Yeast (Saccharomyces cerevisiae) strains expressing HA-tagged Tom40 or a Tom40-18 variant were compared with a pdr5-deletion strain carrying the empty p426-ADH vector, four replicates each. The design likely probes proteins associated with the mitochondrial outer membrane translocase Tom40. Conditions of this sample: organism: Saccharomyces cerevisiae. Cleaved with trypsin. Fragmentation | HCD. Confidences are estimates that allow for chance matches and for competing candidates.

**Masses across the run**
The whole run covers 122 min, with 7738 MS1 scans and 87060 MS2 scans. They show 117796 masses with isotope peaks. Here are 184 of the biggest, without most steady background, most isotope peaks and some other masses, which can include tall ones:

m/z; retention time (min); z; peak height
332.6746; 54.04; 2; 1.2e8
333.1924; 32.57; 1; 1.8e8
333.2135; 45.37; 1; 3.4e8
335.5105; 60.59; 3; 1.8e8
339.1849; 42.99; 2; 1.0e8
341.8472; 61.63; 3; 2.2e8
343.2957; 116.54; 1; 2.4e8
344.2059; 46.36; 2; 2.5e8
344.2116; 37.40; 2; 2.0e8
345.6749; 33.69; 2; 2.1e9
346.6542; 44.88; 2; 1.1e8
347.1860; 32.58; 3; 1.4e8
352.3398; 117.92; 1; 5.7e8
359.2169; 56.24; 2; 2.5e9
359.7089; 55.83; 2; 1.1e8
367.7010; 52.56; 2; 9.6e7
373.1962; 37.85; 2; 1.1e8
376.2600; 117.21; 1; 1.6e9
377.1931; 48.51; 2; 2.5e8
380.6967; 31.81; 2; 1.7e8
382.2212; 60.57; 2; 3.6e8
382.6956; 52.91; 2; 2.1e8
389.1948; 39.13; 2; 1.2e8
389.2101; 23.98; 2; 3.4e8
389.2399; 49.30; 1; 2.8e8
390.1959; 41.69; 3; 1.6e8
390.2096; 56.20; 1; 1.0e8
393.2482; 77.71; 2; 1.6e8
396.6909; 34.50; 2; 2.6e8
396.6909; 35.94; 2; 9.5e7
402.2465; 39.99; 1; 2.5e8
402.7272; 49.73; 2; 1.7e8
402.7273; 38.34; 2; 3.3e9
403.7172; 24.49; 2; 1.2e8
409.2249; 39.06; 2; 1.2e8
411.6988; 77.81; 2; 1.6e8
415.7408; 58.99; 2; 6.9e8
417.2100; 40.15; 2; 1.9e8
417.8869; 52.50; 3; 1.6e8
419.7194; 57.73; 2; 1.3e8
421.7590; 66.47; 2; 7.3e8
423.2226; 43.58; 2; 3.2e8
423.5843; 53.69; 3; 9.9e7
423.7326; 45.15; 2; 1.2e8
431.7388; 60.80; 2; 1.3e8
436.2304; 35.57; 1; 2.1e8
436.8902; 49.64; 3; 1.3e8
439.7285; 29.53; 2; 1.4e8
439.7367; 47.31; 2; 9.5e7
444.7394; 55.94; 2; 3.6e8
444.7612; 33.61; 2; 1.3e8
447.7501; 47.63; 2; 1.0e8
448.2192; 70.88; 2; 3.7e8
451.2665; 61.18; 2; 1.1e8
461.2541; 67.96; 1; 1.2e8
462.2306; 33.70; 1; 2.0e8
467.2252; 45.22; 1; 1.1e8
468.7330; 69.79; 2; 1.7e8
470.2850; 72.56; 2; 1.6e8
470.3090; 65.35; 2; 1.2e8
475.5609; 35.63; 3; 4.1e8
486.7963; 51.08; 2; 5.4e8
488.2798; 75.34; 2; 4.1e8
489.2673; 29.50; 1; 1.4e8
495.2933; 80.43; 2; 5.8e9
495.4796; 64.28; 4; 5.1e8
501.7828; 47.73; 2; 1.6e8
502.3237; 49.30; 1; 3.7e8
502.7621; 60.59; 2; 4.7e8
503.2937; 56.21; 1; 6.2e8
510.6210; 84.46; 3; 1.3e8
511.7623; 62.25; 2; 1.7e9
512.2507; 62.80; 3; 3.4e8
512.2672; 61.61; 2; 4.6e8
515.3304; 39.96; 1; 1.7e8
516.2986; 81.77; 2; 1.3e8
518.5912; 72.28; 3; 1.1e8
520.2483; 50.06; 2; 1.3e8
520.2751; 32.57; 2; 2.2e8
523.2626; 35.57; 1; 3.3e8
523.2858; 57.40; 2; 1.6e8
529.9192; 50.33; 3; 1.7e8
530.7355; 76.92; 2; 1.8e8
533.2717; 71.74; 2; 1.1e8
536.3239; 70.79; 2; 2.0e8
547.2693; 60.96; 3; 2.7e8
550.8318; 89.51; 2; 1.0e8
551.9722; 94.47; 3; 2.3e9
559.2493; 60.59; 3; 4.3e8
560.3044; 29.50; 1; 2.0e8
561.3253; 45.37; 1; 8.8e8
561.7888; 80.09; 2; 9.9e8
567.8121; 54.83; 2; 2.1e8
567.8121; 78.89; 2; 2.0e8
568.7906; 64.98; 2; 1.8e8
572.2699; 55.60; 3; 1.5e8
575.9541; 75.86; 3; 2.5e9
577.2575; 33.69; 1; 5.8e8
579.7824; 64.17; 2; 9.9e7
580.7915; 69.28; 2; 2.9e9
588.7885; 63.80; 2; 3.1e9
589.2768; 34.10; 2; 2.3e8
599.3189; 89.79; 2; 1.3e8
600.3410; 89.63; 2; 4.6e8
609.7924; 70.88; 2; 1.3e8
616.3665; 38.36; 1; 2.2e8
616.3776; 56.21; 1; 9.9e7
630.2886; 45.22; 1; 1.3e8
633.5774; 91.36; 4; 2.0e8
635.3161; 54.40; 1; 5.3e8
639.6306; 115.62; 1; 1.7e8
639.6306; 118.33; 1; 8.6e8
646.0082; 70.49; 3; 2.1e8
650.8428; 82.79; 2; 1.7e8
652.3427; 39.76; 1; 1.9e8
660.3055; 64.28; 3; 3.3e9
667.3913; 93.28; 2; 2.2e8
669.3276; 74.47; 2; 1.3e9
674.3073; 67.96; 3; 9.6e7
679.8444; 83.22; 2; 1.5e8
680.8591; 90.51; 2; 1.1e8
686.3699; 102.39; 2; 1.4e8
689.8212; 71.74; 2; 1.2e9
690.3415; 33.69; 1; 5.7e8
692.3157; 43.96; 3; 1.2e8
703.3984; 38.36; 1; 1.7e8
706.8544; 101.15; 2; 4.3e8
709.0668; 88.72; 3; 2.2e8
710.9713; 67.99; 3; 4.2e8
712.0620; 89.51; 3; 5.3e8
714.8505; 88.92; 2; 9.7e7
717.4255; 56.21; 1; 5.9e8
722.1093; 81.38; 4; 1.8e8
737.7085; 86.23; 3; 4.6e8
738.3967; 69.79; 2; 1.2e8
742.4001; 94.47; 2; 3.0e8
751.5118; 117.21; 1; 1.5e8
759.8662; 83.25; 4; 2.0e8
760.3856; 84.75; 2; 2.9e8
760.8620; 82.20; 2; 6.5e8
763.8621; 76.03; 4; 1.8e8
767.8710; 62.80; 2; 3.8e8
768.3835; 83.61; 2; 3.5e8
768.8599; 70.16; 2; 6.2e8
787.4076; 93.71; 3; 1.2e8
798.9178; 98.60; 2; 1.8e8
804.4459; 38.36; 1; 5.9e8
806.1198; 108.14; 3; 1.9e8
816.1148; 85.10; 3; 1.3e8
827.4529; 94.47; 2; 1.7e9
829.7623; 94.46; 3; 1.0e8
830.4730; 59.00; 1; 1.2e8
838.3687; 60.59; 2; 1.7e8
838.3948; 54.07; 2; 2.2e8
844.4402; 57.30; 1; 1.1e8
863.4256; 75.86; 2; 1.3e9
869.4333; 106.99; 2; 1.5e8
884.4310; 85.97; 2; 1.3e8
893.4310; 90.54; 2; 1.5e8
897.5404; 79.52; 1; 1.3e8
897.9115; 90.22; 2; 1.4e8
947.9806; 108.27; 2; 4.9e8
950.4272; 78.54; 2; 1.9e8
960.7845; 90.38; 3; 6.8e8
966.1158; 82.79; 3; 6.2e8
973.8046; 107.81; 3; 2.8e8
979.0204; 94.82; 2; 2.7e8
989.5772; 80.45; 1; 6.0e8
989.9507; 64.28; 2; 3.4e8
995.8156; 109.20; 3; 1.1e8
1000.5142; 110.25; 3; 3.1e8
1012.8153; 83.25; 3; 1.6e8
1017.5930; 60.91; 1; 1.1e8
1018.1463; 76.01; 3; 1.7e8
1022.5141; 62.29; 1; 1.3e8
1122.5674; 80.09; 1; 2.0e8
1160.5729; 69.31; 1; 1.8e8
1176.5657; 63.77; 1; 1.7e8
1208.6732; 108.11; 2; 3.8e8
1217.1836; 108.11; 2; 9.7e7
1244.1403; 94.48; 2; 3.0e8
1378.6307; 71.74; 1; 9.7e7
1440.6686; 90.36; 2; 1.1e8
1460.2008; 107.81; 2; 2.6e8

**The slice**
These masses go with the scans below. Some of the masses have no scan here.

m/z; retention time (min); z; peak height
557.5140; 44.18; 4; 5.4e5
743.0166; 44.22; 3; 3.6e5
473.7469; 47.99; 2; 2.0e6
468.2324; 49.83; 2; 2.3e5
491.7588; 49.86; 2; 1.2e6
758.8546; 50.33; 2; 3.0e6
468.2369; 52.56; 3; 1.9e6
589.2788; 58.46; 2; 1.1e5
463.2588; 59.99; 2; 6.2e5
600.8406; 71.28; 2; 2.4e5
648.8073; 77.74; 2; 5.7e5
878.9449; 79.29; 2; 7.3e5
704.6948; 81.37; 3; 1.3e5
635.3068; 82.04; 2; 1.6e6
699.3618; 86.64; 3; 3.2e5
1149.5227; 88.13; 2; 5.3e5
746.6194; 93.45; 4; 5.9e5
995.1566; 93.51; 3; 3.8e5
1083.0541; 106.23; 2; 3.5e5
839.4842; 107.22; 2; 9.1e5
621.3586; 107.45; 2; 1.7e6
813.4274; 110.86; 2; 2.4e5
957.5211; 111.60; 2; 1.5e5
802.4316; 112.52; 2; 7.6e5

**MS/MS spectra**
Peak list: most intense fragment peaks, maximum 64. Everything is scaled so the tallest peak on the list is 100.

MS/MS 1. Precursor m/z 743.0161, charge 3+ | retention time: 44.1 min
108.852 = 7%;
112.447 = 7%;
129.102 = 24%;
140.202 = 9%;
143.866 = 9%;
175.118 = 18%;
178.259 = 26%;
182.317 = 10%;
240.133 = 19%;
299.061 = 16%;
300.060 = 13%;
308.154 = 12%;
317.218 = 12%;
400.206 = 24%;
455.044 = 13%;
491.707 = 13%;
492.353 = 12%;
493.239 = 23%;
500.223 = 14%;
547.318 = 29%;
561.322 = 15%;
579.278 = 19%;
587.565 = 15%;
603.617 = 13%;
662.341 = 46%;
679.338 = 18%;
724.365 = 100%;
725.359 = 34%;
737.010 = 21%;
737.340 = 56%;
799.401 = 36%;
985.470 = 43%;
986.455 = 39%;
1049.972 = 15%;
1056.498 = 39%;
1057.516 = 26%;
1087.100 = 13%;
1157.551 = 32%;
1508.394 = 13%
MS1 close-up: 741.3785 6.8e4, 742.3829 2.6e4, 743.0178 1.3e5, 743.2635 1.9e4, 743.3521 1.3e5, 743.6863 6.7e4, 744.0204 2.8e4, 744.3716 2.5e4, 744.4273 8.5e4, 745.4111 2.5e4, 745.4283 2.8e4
Matches:
1. KEEQQNNQATAGEHDASITR (prob. 90%)
Peak assignments: 175.12 y1, 240.13 b2-H2O, 400.21 y7^2+, 491.71 b8-NH3^2+, 493.24 y9^2+, 500.22 b8^2+, 547.32 y5, 579.28 y11^2+, 662.34 y6, 737.01 precursor-H2O^3+, 737.34 precursor-NH3^3+, 799.40 y7, 985.47 y9, 1049.97 y19^2+, 1056.50 y10, 1157.55 y11

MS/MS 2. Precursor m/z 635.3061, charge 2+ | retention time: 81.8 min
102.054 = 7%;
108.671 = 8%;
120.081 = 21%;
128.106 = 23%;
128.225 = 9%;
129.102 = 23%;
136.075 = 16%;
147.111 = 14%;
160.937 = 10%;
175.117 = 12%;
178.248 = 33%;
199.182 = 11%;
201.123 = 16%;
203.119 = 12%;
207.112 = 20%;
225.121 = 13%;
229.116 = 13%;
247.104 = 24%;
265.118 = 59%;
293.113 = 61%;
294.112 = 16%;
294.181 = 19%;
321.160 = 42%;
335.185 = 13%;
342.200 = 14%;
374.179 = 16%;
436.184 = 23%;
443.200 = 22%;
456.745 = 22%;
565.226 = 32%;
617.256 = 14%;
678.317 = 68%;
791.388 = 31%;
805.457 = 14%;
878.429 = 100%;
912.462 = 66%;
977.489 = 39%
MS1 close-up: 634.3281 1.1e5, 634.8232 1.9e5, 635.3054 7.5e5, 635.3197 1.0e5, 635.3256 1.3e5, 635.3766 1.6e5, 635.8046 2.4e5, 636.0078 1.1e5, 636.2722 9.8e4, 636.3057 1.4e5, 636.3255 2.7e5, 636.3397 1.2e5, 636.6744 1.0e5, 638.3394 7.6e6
Matches:
1. EYVSLLEDC[+71.0371]K (prob. 90%)
Peak assignments: 102.05 a1, 129.10 y1-H2O, 136.08 Y immonium, 147.11 y1, 201.12 int SL, 265.12 a2, 293.11 b2, 321.16 y2, 436.18 y3, 565.23 y4, 678.32 y5, 791.39 y6, 878.43 y7, 977.49 y8

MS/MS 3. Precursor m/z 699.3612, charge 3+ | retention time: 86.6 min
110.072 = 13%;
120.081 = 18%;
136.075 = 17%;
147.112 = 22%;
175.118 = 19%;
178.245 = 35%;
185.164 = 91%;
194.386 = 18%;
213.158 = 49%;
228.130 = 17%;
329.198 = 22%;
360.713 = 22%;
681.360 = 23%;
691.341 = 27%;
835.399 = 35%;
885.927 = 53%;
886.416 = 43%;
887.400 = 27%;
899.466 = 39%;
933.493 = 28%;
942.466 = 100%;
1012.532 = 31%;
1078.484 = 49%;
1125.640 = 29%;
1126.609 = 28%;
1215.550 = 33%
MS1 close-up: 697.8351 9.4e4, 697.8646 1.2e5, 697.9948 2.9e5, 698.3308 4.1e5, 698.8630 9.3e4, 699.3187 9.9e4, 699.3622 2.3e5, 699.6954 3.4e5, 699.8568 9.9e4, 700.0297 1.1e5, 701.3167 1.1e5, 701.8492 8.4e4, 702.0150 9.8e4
Matches:
1. VILTGHFLHNEEMFVGPR (prob. 90%)
Peak assignments: 110.07 H immonium, 120.08 F immonium, 175.12 y1, 185.16 a2, 213.16 b2, 329.20 y3, 835.40 y7, 885.93 y15^2+, 942.47 y16^2+, 1078.48 y9, 1215.55 y10

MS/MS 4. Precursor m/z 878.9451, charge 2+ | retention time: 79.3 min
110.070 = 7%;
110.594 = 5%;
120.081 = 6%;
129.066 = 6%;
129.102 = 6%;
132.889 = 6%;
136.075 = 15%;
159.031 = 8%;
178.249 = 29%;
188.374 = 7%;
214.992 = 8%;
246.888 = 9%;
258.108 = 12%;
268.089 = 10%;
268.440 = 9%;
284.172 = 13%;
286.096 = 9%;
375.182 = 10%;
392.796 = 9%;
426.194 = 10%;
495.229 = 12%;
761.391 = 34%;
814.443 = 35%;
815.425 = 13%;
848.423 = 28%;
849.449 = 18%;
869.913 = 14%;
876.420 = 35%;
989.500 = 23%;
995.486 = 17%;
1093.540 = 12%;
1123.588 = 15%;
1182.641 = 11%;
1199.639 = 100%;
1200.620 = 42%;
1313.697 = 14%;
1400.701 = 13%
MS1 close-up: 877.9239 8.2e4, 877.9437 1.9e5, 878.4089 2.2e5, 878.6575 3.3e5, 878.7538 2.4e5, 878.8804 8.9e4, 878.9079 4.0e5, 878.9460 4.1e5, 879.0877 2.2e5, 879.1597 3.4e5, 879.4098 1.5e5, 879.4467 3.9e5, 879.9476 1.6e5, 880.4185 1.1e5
Matches:
1. VGEASNPLLDGNNLSTR (prob. 90%)
Peak assignments: 129.10 a2, 258.11 int GEA, 426.19 b5-H2O, 761.39 y7, 876.42 y8, 989.50 y9, 1199.64 y11, 1313.70 y12, 1400.70 y13

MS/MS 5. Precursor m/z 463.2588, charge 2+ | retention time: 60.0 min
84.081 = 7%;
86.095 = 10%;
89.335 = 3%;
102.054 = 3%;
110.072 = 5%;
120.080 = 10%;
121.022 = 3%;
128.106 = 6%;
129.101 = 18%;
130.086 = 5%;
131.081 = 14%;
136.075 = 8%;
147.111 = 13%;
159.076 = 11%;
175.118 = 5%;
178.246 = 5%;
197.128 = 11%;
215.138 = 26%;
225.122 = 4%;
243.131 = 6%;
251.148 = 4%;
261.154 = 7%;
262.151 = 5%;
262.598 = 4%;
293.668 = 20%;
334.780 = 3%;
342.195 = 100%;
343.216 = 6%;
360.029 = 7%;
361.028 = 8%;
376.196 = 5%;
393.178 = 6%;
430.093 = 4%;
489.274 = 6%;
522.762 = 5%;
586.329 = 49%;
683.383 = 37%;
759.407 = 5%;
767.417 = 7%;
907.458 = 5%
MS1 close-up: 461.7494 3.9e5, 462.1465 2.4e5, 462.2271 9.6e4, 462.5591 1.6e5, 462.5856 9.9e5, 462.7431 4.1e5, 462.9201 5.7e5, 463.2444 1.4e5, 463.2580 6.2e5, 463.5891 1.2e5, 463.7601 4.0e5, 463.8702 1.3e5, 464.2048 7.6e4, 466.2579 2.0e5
Matches:
1. ELPPINSR (prob. 99%)
Peak assignments: 86.10 L/I immonium, 102.05 a1, 175.12 y1, 215.14 a2, 225.12 b2-H2O, 243.13 b2, 262.15 y2, 293.67 y5^2+, 342.20 y6^2+, 376.20 y3, 489.27 y4, 586.33 y5, 683.38 y6

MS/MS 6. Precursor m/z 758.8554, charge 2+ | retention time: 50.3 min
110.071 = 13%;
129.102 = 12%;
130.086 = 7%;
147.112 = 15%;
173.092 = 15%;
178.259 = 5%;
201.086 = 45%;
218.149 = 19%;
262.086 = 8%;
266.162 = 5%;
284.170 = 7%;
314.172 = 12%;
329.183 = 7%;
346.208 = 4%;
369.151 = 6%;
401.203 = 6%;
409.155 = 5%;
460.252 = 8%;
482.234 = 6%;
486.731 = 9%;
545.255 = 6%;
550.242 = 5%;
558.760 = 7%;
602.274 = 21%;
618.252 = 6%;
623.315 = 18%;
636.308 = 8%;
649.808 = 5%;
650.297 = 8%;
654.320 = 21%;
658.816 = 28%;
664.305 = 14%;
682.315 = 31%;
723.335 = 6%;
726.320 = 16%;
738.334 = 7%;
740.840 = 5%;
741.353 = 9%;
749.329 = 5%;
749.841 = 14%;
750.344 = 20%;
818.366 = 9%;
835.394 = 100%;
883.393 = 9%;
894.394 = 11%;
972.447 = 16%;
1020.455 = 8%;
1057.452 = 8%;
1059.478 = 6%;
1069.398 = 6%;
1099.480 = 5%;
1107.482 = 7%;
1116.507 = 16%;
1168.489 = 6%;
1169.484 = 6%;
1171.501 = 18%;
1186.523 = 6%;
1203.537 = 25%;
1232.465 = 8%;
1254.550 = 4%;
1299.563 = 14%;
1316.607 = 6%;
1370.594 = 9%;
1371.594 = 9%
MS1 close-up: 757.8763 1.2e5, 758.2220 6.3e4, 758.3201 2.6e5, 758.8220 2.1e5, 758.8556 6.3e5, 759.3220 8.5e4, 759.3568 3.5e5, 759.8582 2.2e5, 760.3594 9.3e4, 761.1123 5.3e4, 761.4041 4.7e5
Matches:
1. AELSGSHPDYNQAK (prob. 99%)
Peak assignments: 110.07 H immonium, 129.10 y1-H2O, 130.09 y1-NH3, 147.11 y1, 173.09 a2, 201.09 b2, 218.15 y2, 314.17 b3, 329.18 y3-NH3, 346.21 y3, 369.15 int SGSH, 401.20 b4, 460.25 y4, 486.73 y8^2+, 545.26 b6, 550.24 y10-NH3^2+, 558.76 y10^2+, 602.27 y11^2+, 618.25 int PDYNQ, 623.32 y5, 649.81 y12-H2O^2+, 650.30 y12-NH3^2+, 654.32 a7, 658.82 y12^2+, 664.31 b7-H2O, 682.32 b7, 723.34 y13^2+, 738.33 y6, 749.84 precursor-H2O^2+, 750.34 precursor-NH3^2+, 818.37 y7-NH3, 835.39 y7, 894.39 b9, 972.45 y8, 1057.45 b10, 1059.48 y9, 1099.48 y10-NH3, 1116.51 y10, 1171.50 b11, 1186.52 y11-NH3, 1203.54 y11, 1299.56 b12, 1316.61 y12, 1370.59 b13, 1371.59 b13 13C

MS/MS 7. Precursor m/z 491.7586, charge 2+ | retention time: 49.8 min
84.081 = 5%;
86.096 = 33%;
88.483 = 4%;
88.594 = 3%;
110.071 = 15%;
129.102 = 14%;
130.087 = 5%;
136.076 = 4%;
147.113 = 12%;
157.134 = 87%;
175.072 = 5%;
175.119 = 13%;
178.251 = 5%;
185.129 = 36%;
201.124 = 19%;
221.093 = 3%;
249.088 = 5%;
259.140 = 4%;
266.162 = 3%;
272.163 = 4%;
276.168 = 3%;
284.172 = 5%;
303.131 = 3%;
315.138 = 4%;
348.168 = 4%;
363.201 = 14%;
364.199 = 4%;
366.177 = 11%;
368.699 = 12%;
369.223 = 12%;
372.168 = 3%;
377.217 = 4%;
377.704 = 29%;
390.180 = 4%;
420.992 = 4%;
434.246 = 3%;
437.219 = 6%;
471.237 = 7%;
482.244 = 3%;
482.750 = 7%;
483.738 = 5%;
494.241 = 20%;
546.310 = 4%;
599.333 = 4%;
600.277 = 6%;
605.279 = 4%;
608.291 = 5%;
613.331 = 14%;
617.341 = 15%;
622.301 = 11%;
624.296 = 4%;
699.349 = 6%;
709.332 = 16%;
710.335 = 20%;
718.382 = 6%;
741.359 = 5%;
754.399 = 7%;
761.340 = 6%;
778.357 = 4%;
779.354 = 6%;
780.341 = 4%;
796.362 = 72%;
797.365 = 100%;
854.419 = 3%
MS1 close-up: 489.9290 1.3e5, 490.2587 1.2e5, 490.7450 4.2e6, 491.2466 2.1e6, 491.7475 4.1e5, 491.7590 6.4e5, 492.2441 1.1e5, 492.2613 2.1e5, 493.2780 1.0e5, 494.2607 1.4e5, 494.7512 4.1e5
Matches:
1. DIHAYVHK (prob. 99%)
Peak assignments: 84.08 K-NH3 immonium, 86.10 L/I immonium, 110.07 H immonium, 129.10 y1-H2O, 130.09 y1-NH3, 136.08 Y immonium, 147.11 y1, 201.12 a2, 266.16 y2-H2O, 284.17 y2, 348.17 b3-H2O, 366.18 b3, 372.17 int HAY, 377.70 y6^2+, 434.25 y7^2+, 437.22 b4, 471.24 int HAYV, 482.75 precursor-H2O^2+, 546.31 y4, 600.28 b5, 617.34 y5, 699.35 b6, 754.40 y6

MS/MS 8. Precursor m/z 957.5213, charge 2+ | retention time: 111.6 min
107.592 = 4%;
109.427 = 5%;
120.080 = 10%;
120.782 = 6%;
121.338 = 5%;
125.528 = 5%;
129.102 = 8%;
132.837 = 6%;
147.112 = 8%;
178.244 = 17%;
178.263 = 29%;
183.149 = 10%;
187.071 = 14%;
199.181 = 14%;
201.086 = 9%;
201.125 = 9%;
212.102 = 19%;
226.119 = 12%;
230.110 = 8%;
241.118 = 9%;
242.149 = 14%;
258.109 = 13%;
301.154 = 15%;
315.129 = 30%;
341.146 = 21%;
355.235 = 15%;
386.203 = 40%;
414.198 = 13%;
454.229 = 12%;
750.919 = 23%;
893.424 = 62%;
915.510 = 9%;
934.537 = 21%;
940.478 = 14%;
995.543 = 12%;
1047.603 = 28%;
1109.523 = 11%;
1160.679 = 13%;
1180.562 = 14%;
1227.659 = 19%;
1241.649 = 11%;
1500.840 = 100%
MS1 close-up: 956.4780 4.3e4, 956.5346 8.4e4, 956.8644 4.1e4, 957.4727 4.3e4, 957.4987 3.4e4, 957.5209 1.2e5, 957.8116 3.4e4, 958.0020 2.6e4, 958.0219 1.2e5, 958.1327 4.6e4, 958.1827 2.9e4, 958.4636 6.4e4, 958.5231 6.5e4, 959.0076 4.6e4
Matches:
1. GEAGVPNEILNYLANVIK (prob. 90%)
Peak assignments: 129.10 y1-H2O, 147.11 y1, 187.07 b2, 230.11 a3, 258.11 b3, 315.13 b4, 341.15 int PNE, 386.20 a5, 414.20 b5, 454.23 int PNEI, 750.92 y13^2+, 934.54 y8, 1500.84 y13

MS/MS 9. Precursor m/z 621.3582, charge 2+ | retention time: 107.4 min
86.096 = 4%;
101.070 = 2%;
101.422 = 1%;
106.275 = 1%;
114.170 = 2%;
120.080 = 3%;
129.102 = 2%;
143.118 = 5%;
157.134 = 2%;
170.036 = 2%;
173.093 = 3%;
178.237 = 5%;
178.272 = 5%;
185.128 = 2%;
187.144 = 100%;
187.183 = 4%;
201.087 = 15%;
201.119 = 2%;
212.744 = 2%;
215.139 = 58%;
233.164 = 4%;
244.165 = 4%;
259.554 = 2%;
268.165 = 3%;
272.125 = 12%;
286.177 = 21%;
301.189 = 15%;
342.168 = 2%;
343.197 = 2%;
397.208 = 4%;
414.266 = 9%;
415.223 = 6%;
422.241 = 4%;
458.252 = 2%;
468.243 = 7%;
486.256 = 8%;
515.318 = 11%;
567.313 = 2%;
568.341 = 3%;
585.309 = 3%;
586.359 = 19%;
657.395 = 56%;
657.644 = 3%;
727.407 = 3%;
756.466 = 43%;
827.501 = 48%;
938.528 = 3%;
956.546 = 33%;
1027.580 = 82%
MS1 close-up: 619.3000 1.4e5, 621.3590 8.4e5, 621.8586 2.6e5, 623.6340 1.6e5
Matches:
1. TLAEAVAATLGPK (prob. 99%)
Peak assignments: 86.10 L/I immonium, 129.10 y1-H2O, 157.13 int LA-CO, 173.09 int AT, 185.13 int LA, 187.14 a2, 201.09 int AE, 215.14 b2, 244.17 y2, 268.17 b3-H2O, 272.13 int AEA, 286.18 b3, 301.19 y3, 343.20 int VAAT, 397.21 b4-H2O, 414.27 y4, 415.22 b4, 468.24 b5-H2O, 486.26 b5, 515.32 y5, 567.31 b6-H2O, 568.34 y6-H2O, 586.36 y6, 657.40 y7, 727.41 b8, 756.47 y8, 827.50 y9, 938.53 y10-H2O, 956.55 y10, 1027.58 y11

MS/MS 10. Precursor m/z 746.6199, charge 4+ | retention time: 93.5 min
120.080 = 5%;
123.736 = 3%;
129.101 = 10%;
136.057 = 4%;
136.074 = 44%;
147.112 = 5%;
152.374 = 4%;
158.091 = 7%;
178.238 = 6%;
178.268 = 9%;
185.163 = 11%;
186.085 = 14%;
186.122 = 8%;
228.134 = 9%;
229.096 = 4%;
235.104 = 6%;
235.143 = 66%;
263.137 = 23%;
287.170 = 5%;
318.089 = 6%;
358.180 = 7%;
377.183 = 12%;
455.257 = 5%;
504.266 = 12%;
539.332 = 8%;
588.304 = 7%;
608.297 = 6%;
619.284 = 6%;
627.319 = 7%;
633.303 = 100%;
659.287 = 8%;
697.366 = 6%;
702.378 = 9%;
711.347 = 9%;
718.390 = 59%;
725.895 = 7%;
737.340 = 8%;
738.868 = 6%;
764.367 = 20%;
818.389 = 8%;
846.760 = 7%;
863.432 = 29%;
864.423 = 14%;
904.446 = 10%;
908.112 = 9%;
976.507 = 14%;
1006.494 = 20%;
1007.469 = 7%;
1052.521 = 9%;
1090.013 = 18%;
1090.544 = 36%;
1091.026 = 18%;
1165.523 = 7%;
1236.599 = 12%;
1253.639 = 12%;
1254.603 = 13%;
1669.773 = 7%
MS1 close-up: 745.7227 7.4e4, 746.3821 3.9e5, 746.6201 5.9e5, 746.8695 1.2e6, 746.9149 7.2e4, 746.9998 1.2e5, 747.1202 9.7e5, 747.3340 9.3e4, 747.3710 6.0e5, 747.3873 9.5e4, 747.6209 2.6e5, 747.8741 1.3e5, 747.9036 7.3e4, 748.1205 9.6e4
Matches:
1. YVNAATGKPAPMISDDVYNIVMENKDK (prob. 90%)
Peak assignments: 129.10 y1-H2O, 136.07 Y immonium, 147.11 y1, 158.09 int NA-CO, 186.09 int NA, 228.13 int NI, 235.14 a2, 263.14 b2, 287.17 int TGK, 377.18 b3, 627.32 y10^2+, 764.37 y6, 863.43 y7, 908.11 b25^3+, 976.51 y8, 1052.52 b20-NH3^2+, 1090.01 y19^2+, 1090.54 y9, 1236.60 y10-NH3, 1253.64 y10, 1669.77 y14

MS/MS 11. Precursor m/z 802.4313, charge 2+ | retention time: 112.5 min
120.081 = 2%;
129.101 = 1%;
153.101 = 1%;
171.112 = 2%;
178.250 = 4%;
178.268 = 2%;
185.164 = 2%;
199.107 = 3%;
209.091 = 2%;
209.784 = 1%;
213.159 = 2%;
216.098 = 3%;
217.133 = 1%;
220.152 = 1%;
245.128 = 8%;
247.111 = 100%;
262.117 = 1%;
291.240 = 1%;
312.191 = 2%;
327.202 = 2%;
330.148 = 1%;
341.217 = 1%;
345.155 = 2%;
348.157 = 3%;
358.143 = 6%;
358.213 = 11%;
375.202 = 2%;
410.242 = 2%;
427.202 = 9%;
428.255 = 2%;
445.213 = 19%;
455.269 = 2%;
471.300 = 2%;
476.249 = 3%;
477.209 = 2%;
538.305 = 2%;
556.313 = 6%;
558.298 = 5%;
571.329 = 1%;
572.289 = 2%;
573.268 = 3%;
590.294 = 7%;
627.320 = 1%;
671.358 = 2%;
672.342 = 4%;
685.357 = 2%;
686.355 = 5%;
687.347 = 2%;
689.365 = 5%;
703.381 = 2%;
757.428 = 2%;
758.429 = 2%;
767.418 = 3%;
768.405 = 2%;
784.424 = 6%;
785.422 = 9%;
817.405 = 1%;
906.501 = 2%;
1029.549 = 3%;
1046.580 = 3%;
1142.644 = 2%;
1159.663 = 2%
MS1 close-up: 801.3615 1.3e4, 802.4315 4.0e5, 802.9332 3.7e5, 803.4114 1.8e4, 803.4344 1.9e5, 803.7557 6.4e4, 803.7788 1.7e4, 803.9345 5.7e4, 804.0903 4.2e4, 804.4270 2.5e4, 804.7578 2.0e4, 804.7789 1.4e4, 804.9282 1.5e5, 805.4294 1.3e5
Matches:
1. LVNTFNLPFLPTPM (prob. 99%)
Peak assignments: 120.08 F immonium, 171.11 int PT-CO, 185.16 a2, 199.11 int PT, 213.16 b2, 216.10 int NT, 217.13 int PF-CO, 245.13 int PF, 247.11 y2, 262.12 int FN, 312.19 int LPT, 327.20 b3, 330.15 y3-H2O, 348.16 y3, 358.21 int LPF, 375.20 int FNL, 410.24 b4-H2O, 427.20 y4-H2O, 428.26 b4, 445.21 y4, 455.27 int PFLP, 471.30 int LPFL, 476.25 int TFNL, 477.21 int NTFN, 556.31 int PFLPT, 558.30 y5, 671.36 b6-H2O, 672.34 b6-NH3, 687.35 y6-H2O, 689.37 b6, 784.42 b7-H2O, 785.42 b7-NH3, 1029.55 y9, 1046.58 b9, 1142.64 b10-NH3, 1159.66 b10

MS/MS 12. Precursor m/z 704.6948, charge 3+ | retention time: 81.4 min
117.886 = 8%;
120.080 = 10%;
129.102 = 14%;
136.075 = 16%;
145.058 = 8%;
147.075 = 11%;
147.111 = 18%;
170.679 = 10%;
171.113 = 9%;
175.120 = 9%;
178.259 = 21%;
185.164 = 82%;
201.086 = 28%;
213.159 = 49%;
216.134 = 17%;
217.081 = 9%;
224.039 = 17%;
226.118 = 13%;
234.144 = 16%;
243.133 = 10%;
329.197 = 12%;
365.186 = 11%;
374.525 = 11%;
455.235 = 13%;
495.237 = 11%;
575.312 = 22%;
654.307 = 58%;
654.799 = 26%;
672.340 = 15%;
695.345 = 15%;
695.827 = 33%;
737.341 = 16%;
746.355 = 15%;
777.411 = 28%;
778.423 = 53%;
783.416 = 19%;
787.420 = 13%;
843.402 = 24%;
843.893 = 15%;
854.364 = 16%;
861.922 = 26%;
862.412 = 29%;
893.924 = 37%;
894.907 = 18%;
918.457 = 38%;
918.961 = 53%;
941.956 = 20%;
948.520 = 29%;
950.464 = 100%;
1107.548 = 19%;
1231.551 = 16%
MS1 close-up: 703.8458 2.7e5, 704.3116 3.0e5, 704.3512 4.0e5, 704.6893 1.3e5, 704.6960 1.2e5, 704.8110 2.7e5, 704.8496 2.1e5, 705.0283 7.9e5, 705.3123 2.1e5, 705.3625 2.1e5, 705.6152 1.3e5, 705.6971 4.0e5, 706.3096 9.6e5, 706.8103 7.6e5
Relative to scan 3, this peptide measures about 16.00 Da heavier. The peaks in common include scan 3's b2, y1 and y3. Shifted by that mass, divided by the ion's charge: scan 3's y10 to 1231.55, y15^2+ to 893.92, y16^2+ to 950.46.
Matches:
1. VILTGHFLHNEEM[Oxidation]FVGPR (prob. 90%)
Peak assignments: 120.08 F immonium, 175.12 y1, 185.16 a2, 213.16 b2, 329.20 y3, 737.34 y12-H2O^2+, 746.36 y12^2+, 843.40 y14^2+, 861.92 y15-CH4SO^2+, 893.92 y15^2+, 941.96 y16-NH3^2+, 950.46 y16^2+, 1231.55 y10

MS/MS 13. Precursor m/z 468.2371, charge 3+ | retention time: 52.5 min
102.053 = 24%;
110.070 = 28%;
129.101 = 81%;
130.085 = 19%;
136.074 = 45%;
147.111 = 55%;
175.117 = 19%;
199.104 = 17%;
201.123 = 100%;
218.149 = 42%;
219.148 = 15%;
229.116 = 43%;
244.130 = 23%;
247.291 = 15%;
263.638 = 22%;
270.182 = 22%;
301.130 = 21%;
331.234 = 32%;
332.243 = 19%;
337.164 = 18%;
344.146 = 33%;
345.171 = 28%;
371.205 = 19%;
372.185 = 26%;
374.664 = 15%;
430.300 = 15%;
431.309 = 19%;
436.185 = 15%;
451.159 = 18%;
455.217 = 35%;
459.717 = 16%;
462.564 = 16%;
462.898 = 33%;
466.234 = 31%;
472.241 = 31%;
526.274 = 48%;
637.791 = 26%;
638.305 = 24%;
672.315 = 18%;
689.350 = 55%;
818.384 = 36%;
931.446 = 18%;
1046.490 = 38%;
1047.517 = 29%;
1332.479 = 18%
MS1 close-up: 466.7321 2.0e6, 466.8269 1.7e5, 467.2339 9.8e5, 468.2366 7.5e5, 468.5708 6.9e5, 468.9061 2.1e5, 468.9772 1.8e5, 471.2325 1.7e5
Matches:
1. KDIDIEYHQNK (prob. 99%)
Peak assignments: 110.07 H immonium, 129.10 y1-H2O, 130.09 y1-NH3, 136.07 Y immonium, 147.11 y1, 201.12 int DI-CO, 229.12 int DI, 244.13 b2, 263.64 y4^2+, 301.13 int YH, 344.15 int DID, 345.17 y5^2+, 371.21 y3-H2O, 372.19 y3-NH3, 455.22 b4-NH3, 462.56 precursor-NH3^3+, 466.23 y7^2+, 472.24 b4, 526.27 y4, 672.32 y5-NH3, 689.35 y5, 818.38 y6, 931.45 y7, 1046.49 y8

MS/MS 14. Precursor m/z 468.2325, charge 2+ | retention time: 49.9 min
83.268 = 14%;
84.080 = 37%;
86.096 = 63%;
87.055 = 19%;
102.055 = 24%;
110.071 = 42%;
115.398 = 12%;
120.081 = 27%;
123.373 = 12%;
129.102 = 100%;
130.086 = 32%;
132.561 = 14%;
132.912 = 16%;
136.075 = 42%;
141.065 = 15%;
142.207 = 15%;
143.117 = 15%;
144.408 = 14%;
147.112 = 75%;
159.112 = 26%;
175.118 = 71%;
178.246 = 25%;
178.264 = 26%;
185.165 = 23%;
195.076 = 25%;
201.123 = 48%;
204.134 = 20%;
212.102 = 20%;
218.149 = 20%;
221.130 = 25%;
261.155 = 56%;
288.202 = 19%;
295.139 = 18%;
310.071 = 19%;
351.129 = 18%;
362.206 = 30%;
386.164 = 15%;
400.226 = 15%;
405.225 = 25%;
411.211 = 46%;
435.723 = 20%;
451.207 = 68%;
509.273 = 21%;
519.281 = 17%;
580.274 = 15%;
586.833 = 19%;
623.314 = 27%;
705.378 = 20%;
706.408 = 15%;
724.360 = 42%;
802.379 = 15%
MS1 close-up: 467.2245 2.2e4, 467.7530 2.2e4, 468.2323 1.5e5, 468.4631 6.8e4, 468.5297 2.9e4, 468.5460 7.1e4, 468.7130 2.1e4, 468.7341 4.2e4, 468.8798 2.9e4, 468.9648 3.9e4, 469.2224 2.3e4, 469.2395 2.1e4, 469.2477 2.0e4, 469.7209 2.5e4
Matches:
1. NPTNFTGGK (prob. 99%)
Peak assignments: 84.08 K-NH3 immonium, 87.06 a1, 120.08 F immonium, 129.10 y1-H2O, 130.09 y1-NH3, 147.11 y1, 195.08 b2-NH3, 204.13 y2, 212.10 b2, 261.16 y3, 295.14 b3-H2O, 362.21 y4, 411.21 y8^2+, 509.27 y5, 623.31 y6, 724.36 y7

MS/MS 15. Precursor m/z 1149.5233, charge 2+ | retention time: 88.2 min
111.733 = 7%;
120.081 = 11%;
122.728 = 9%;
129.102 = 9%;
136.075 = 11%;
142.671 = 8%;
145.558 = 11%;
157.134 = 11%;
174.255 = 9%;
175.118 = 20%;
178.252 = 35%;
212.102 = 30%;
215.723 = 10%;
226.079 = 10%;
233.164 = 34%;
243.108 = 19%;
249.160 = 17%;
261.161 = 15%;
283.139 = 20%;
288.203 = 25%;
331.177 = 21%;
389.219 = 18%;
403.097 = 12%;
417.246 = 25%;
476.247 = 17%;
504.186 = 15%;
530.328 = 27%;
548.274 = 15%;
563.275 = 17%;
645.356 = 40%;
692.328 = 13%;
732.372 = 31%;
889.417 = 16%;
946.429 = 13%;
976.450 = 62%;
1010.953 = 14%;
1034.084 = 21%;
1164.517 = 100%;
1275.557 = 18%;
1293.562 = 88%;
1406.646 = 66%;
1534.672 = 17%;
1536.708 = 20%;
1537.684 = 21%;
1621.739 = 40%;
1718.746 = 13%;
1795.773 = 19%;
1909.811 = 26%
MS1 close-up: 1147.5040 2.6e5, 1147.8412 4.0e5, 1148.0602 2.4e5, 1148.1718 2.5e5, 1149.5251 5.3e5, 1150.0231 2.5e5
Matches:
1. FIQNC[+71.0371]SQIEGMSEDDIELR (prob. 90%)
Peak assignments: 120.08 F immonium, 175.12 y1, 233.16 a2, 243.11 int QN, 261.16 b2, 288.20 y2, 389.22 b3, 417.25 y3, 504.19 int QNC[+71.0371]S, 530.33 y4, 645.36 y5, 889.42 y7, 946.43 y16-H2O^2+, 976.45 y8, 1164.52 y10, 1275.56 y11-H2O, 1293.56 y11, 1406.65 y12, 1621.74 y14, 1795.77 y15, 1909.81 y16

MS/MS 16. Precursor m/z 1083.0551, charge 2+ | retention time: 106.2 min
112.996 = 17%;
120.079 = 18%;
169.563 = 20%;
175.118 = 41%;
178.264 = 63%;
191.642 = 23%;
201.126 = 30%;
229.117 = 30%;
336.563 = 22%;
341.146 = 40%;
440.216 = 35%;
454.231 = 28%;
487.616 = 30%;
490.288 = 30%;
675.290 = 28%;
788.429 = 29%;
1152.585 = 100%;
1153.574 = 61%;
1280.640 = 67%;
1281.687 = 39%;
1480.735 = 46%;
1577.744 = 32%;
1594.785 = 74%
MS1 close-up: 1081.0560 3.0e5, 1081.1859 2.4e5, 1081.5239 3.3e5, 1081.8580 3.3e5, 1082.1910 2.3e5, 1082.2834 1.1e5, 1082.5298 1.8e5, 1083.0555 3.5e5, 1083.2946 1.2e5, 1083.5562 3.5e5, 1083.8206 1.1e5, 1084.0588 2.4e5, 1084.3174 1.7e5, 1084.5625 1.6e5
Matches:
1. DAVTALNSLQSNYANIMAIR (prob. 90%)
Peak assignments: 175.12 y1, 440.22 b5-H2O, 490.29 y4, 788.43 y7, 1152.59 y10, 1280.64 y11, 1480.74 y13, 1577.74 y14-NH3, 1594.79 y14

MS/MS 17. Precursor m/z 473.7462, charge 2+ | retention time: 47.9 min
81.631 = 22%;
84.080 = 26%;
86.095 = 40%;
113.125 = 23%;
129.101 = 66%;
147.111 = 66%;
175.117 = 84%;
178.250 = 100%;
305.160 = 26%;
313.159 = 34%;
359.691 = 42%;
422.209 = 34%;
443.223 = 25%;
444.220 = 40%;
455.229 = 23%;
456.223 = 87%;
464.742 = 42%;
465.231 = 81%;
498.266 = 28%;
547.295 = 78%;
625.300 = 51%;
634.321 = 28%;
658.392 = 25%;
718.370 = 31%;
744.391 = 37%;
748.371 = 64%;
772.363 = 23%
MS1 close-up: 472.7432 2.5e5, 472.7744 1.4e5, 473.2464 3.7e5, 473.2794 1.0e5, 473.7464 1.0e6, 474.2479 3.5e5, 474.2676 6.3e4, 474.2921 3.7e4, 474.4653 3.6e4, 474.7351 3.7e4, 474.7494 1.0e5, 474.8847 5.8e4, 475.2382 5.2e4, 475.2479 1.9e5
Matches:
1. [Acetyl]-RNSPQFR (prob. 85%)
Peak assignments: 175.12 y1, 305.16 y2-NH3, 313.16 b2, 464.74 precursor-H2O^2+, 465.23 precursor-NH3^2+, 547.30 y4, 625.30 b5, 634.32 y5, 748.37 y6, 772.36 b6

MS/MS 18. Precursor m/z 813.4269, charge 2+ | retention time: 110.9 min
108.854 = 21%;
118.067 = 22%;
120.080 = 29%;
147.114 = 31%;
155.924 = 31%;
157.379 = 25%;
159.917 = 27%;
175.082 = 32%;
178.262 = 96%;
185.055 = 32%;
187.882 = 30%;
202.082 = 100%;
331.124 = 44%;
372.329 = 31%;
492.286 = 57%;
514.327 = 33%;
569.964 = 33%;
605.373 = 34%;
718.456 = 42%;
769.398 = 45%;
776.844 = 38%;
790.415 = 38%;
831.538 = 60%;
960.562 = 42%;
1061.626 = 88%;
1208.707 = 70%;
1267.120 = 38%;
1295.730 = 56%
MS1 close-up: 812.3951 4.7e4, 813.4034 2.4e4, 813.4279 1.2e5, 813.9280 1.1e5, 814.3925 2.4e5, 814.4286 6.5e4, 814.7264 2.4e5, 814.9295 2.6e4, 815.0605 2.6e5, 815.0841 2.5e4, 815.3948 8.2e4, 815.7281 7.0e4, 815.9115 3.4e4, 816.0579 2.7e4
Matches:
1. SNESFTEILLTMIK (prob. 99%)
Peak assignments: 120.08 F immonium, 147.11 y1, 185.06 b2-NH3, 202.08 b2, 331.12 b3, 492.29 y4, 605.37 y5, 718.46 y6, 831.54 y7, 1061.63 y9, 1208.71 y10, 1295.73 y11

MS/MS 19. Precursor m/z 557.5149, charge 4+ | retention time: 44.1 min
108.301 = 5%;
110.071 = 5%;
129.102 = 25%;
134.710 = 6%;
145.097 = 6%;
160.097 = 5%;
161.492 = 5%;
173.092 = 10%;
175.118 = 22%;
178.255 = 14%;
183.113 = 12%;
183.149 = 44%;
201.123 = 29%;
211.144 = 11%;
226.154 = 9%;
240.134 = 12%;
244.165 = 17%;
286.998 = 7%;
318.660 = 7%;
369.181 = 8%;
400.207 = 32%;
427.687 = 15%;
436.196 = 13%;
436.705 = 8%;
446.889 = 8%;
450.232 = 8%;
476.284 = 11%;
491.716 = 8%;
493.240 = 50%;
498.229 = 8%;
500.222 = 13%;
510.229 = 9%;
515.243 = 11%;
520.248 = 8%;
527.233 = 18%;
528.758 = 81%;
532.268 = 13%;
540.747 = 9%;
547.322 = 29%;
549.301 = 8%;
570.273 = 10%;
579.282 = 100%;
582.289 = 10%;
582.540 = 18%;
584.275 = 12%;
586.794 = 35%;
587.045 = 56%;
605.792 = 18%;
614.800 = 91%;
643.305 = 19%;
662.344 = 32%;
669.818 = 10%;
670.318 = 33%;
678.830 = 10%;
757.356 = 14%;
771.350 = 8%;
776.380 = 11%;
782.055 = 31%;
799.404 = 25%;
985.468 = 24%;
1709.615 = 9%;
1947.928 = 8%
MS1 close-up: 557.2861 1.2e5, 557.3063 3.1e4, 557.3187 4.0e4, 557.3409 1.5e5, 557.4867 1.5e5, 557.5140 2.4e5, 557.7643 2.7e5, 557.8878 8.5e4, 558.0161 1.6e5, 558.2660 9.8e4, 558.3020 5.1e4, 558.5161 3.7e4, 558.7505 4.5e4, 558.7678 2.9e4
The same neutral mass as scan 1, at another charge and at about the same time. Recurring here: that scan's y1, y5, y6, y7, y7^2+, y9, y9^2+ and y11^2+.
Matches:
1. KEEQQNNQATAGEHDASITR (prob. 99%)
Peak assignments: 110.07 H immonium, 145.10 int AT-CO, 173.09 int AT, 175.12 y1, 183.11 int SI-H2O, 201.12 int SI, 240.13 b2-H2O, 369.18 b3-H2O, 400.21 y7^2+, 427.69 b7-NH3^2+, 436.20 b7^2+, 476.28 y4, 491.72 b8-NH3^2+, 493.24 y9^2+, 500.22 b8^2+, 515.24 b4, 520.25 y10-NH3^2+, 527.23 b9-NH3^2+, 528.76 y10^2+, 547.32 y5, 570.27 y11-H2O^2+, 579.28 y11^2+, 605.79 y12-H2O^2+, 614.80 y12^2+, 643.31 b5, 662.34 y6, 669.82 y13-H2O^2+, 670.32 y13-NH3^2+, 678.83 y13^2+, 757.36 b6, 799.40 y7, 985.47 y9

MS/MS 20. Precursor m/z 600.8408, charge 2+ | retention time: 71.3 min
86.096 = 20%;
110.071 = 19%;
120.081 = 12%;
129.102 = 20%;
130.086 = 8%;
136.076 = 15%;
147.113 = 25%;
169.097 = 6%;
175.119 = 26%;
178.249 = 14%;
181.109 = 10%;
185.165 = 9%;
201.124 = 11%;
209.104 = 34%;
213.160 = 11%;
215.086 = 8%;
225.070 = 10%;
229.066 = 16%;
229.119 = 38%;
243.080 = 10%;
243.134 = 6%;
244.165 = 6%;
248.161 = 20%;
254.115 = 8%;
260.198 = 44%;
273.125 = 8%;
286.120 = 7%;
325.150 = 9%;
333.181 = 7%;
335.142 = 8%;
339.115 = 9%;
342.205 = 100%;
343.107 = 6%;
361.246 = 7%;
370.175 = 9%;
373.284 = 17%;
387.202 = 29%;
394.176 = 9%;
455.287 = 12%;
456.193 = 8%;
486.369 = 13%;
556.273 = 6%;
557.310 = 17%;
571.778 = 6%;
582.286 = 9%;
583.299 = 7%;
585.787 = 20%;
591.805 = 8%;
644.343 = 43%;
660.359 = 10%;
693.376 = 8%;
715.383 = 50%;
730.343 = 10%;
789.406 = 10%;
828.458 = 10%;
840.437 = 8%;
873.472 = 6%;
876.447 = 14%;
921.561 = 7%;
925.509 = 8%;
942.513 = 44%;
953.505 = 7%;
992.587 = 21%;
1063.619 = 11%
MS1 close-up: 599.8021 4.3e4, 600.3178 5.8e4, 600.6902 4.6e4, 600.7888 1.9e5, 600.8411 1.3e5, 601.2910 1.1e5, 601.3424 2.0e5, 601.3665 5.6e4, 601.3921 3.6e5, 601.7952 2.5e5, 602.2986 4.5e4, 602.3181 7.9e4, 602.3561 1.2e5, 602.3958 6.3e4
Matches:
1. HAATIGAAFITK (prob. 99%)
Peak assignments: 86.10 L/I immonium, 110.07 H immonium, 120.08 F immonium, 129.10 y1-H2O, 130.09 y1-NH3, 147.11 y1, 181.11 a2, 209.10 b2, 248.16 y2, 361.25 y3, 693.38 b8, 840.44 b9, 992.59 y10, 1063.62 y11

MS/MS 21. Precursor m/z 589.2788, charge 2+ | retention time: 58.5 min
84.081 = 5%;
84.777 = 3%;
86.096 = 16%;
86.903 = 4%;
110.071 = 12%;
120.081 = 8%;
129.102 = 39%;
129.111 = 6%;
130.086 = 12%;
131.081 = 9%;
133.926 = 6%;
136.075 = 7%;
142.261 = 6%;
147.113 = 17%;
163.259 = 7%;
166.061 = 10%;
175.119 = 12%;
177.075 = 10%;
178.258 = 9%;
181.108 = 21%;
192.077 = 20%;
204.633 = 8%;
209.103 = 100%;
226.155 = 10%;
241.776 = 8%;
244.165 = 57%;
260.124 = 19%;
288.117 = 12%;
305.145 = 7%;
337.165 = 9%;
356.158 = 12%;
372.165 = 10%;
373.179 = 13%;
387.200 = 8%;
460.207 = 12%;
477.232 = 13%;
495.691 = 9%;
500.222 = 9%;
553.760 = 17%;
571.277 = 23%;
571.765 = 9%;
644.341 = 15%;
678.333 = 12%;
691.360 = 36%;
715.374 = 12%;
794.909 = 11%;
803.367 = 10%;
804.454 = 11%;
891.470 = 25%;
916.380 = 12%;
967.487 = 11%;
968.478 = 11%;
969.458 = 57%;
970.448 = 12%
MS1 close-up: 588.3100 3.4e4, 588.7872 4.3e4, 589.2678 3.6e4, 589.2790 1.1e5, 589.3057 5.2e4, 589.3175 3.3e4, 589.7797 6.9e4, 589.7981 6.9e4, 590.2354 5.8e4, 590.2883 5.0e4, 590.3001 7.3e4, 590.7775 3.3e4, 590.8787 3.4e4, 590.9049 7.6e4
Matches:
1. AHYQMATMPK (prob. 99%)
Peak assignments: 84.08 K-NH3 immonium, 110.07 H immonium, 129.10 y1-H2O, 130.09 y1-NH3, 136.08 Y immonium, 147.11 y1, 181.11 a2, 209.10 b2, 226.16 y2-H2O, 244.17 y2, 372.17 b3, 500.22 b4, 553.76 y9^2+, 678.33 y6, 916.38 b8-H2O, 969.46 y8

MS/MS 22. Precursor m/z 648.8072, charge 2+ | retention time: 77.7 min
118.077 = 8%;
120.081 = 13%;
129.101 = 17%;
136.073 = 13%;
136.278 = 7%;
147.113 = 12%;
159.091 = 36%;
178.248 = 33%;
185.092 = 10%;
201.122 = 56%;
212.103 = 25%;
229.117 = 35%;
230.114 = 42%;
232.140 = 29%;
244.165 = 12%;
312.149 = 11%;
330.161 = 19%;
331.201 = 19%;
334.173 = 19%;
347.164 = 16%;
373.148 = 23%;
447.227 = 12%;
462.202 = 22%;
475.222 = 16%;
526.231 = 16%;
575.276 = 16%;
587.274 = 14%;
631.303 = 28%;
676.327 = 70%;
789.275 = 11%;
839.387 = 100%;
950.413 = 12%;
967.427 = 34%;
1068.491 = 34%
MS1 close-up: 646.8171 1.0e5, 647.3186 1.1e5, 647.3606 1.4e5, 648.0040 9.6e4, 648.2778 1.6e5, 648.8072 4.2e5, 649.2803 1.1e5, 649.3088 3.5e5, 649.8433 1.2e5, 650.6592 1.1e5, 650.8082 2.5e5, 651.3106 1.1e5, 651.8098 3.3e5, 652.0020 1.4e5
Matches:
1. DLTQYTLDDGR (prob. 99%)
Peak assignments: 136.07 Y immonium, 201.12 a2, 212.10 int TQ-H2O, 229.12 b2, 230.11 int TQ, 232.14 y2, 330.16 b3, 347.16 y3, 475.22 y8-H2O^2+, 526.23 y9-NH3^2+, 575.28 y5, 676.33 y6, 839.39 y7, 950.41 y8-NH3, 1068.49 y9

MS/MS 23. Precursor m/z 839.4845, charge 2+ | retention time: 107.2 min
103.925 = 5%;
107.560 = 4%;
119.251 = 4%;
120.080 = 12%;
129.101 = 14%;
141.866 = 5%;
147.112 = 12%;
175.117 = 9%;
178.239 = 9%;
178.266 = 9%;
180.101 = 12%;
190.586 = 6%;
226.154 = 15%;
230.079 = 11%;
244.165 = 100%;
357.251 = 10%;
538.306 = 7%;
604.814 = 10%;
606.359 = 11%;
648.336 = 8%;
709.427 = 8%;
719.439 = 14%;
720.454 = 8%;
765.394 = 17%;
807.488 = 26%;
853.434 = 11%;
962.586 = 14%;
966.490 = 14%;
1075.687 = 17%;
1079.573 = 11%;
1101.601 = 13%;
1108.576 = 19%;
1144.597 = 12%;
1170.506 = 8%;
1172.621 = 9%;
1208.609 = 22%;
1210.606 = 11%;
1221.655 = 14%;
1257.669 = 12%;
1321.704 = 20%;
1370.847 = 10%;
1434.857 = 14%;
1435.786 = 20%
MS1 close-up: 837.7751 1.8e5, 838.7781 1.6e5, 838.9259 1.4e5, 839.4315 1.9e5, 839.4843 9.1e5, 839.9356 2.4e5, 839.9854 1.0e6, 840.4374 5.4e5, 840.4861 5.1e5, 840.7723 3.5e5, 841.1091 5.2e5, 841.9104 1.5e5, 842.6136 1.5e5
Matches:
1. LM[Oxidation]NDILHLIEILPK (prob. 99%)
Peak assignments: 129.10 y1-H2O, 147.11 y1, 226.15 y2-H2O, 244.17 y2, 357.25 y3, 604.81 b10^2+, 709.43 y12^2+, 853.43 b7, 962.59 y8, 966.49 b8, 1075.69 y9, 1079.57 b9, 1208.61 b10, 1321.70 b11

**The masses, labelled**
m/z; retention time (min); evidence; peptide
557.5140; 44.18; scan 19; KEEQQNNQATAGEHDASITR
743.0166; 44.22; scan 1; KEEQQNNQATAGEHDASITR
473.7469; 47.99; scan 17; [Acetyl]-RNSPQFR
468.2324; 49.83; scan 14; NPTNFTGGK
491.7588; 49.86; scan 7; DIHAYVHK
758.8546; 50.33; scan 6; AELSGSHPDYNQAK
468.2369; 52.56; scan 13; KDIDIEYHQNK
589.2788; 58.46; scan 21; AHYQMATMPK
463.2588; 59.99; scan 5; ELPPINSR
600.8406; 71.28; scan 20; HAATIGAAFITK
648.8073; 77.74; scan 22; DLTQYTLDDGR
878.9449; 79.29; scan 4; VGEASNPLLDGNNLSTR
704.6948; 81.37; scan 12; VILTGHFLHNEEM[Oxidation]FVGPR
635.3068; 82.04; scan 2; EYVSLLEDC[+71.0371]K
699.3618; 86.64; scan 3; VILTGHFLHNEEMFVGPR
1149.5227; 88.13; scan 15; FIQNC[+71.0371]SQIEGMSEDDIELR
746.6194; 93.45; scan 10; YVNAATGKPAPMISDDVYNIVMENKDK
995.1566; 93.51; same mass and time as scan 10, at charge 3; YVNAATGKPAPMISDDVYNIVMENKDK
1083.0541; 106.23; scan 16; DAVTALNSLQSNYANIMAIR
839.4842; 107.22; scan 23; LM[Oxidation]NDILHLIEILPK
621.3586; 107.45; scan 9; TLAEAVAATLGPK
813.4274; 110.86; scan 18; SNESFTEILLTMIK
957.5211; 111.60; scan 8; GEAGVPNEILNYLANVIK
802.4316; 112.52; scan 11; LVNTFNLPFLPTPM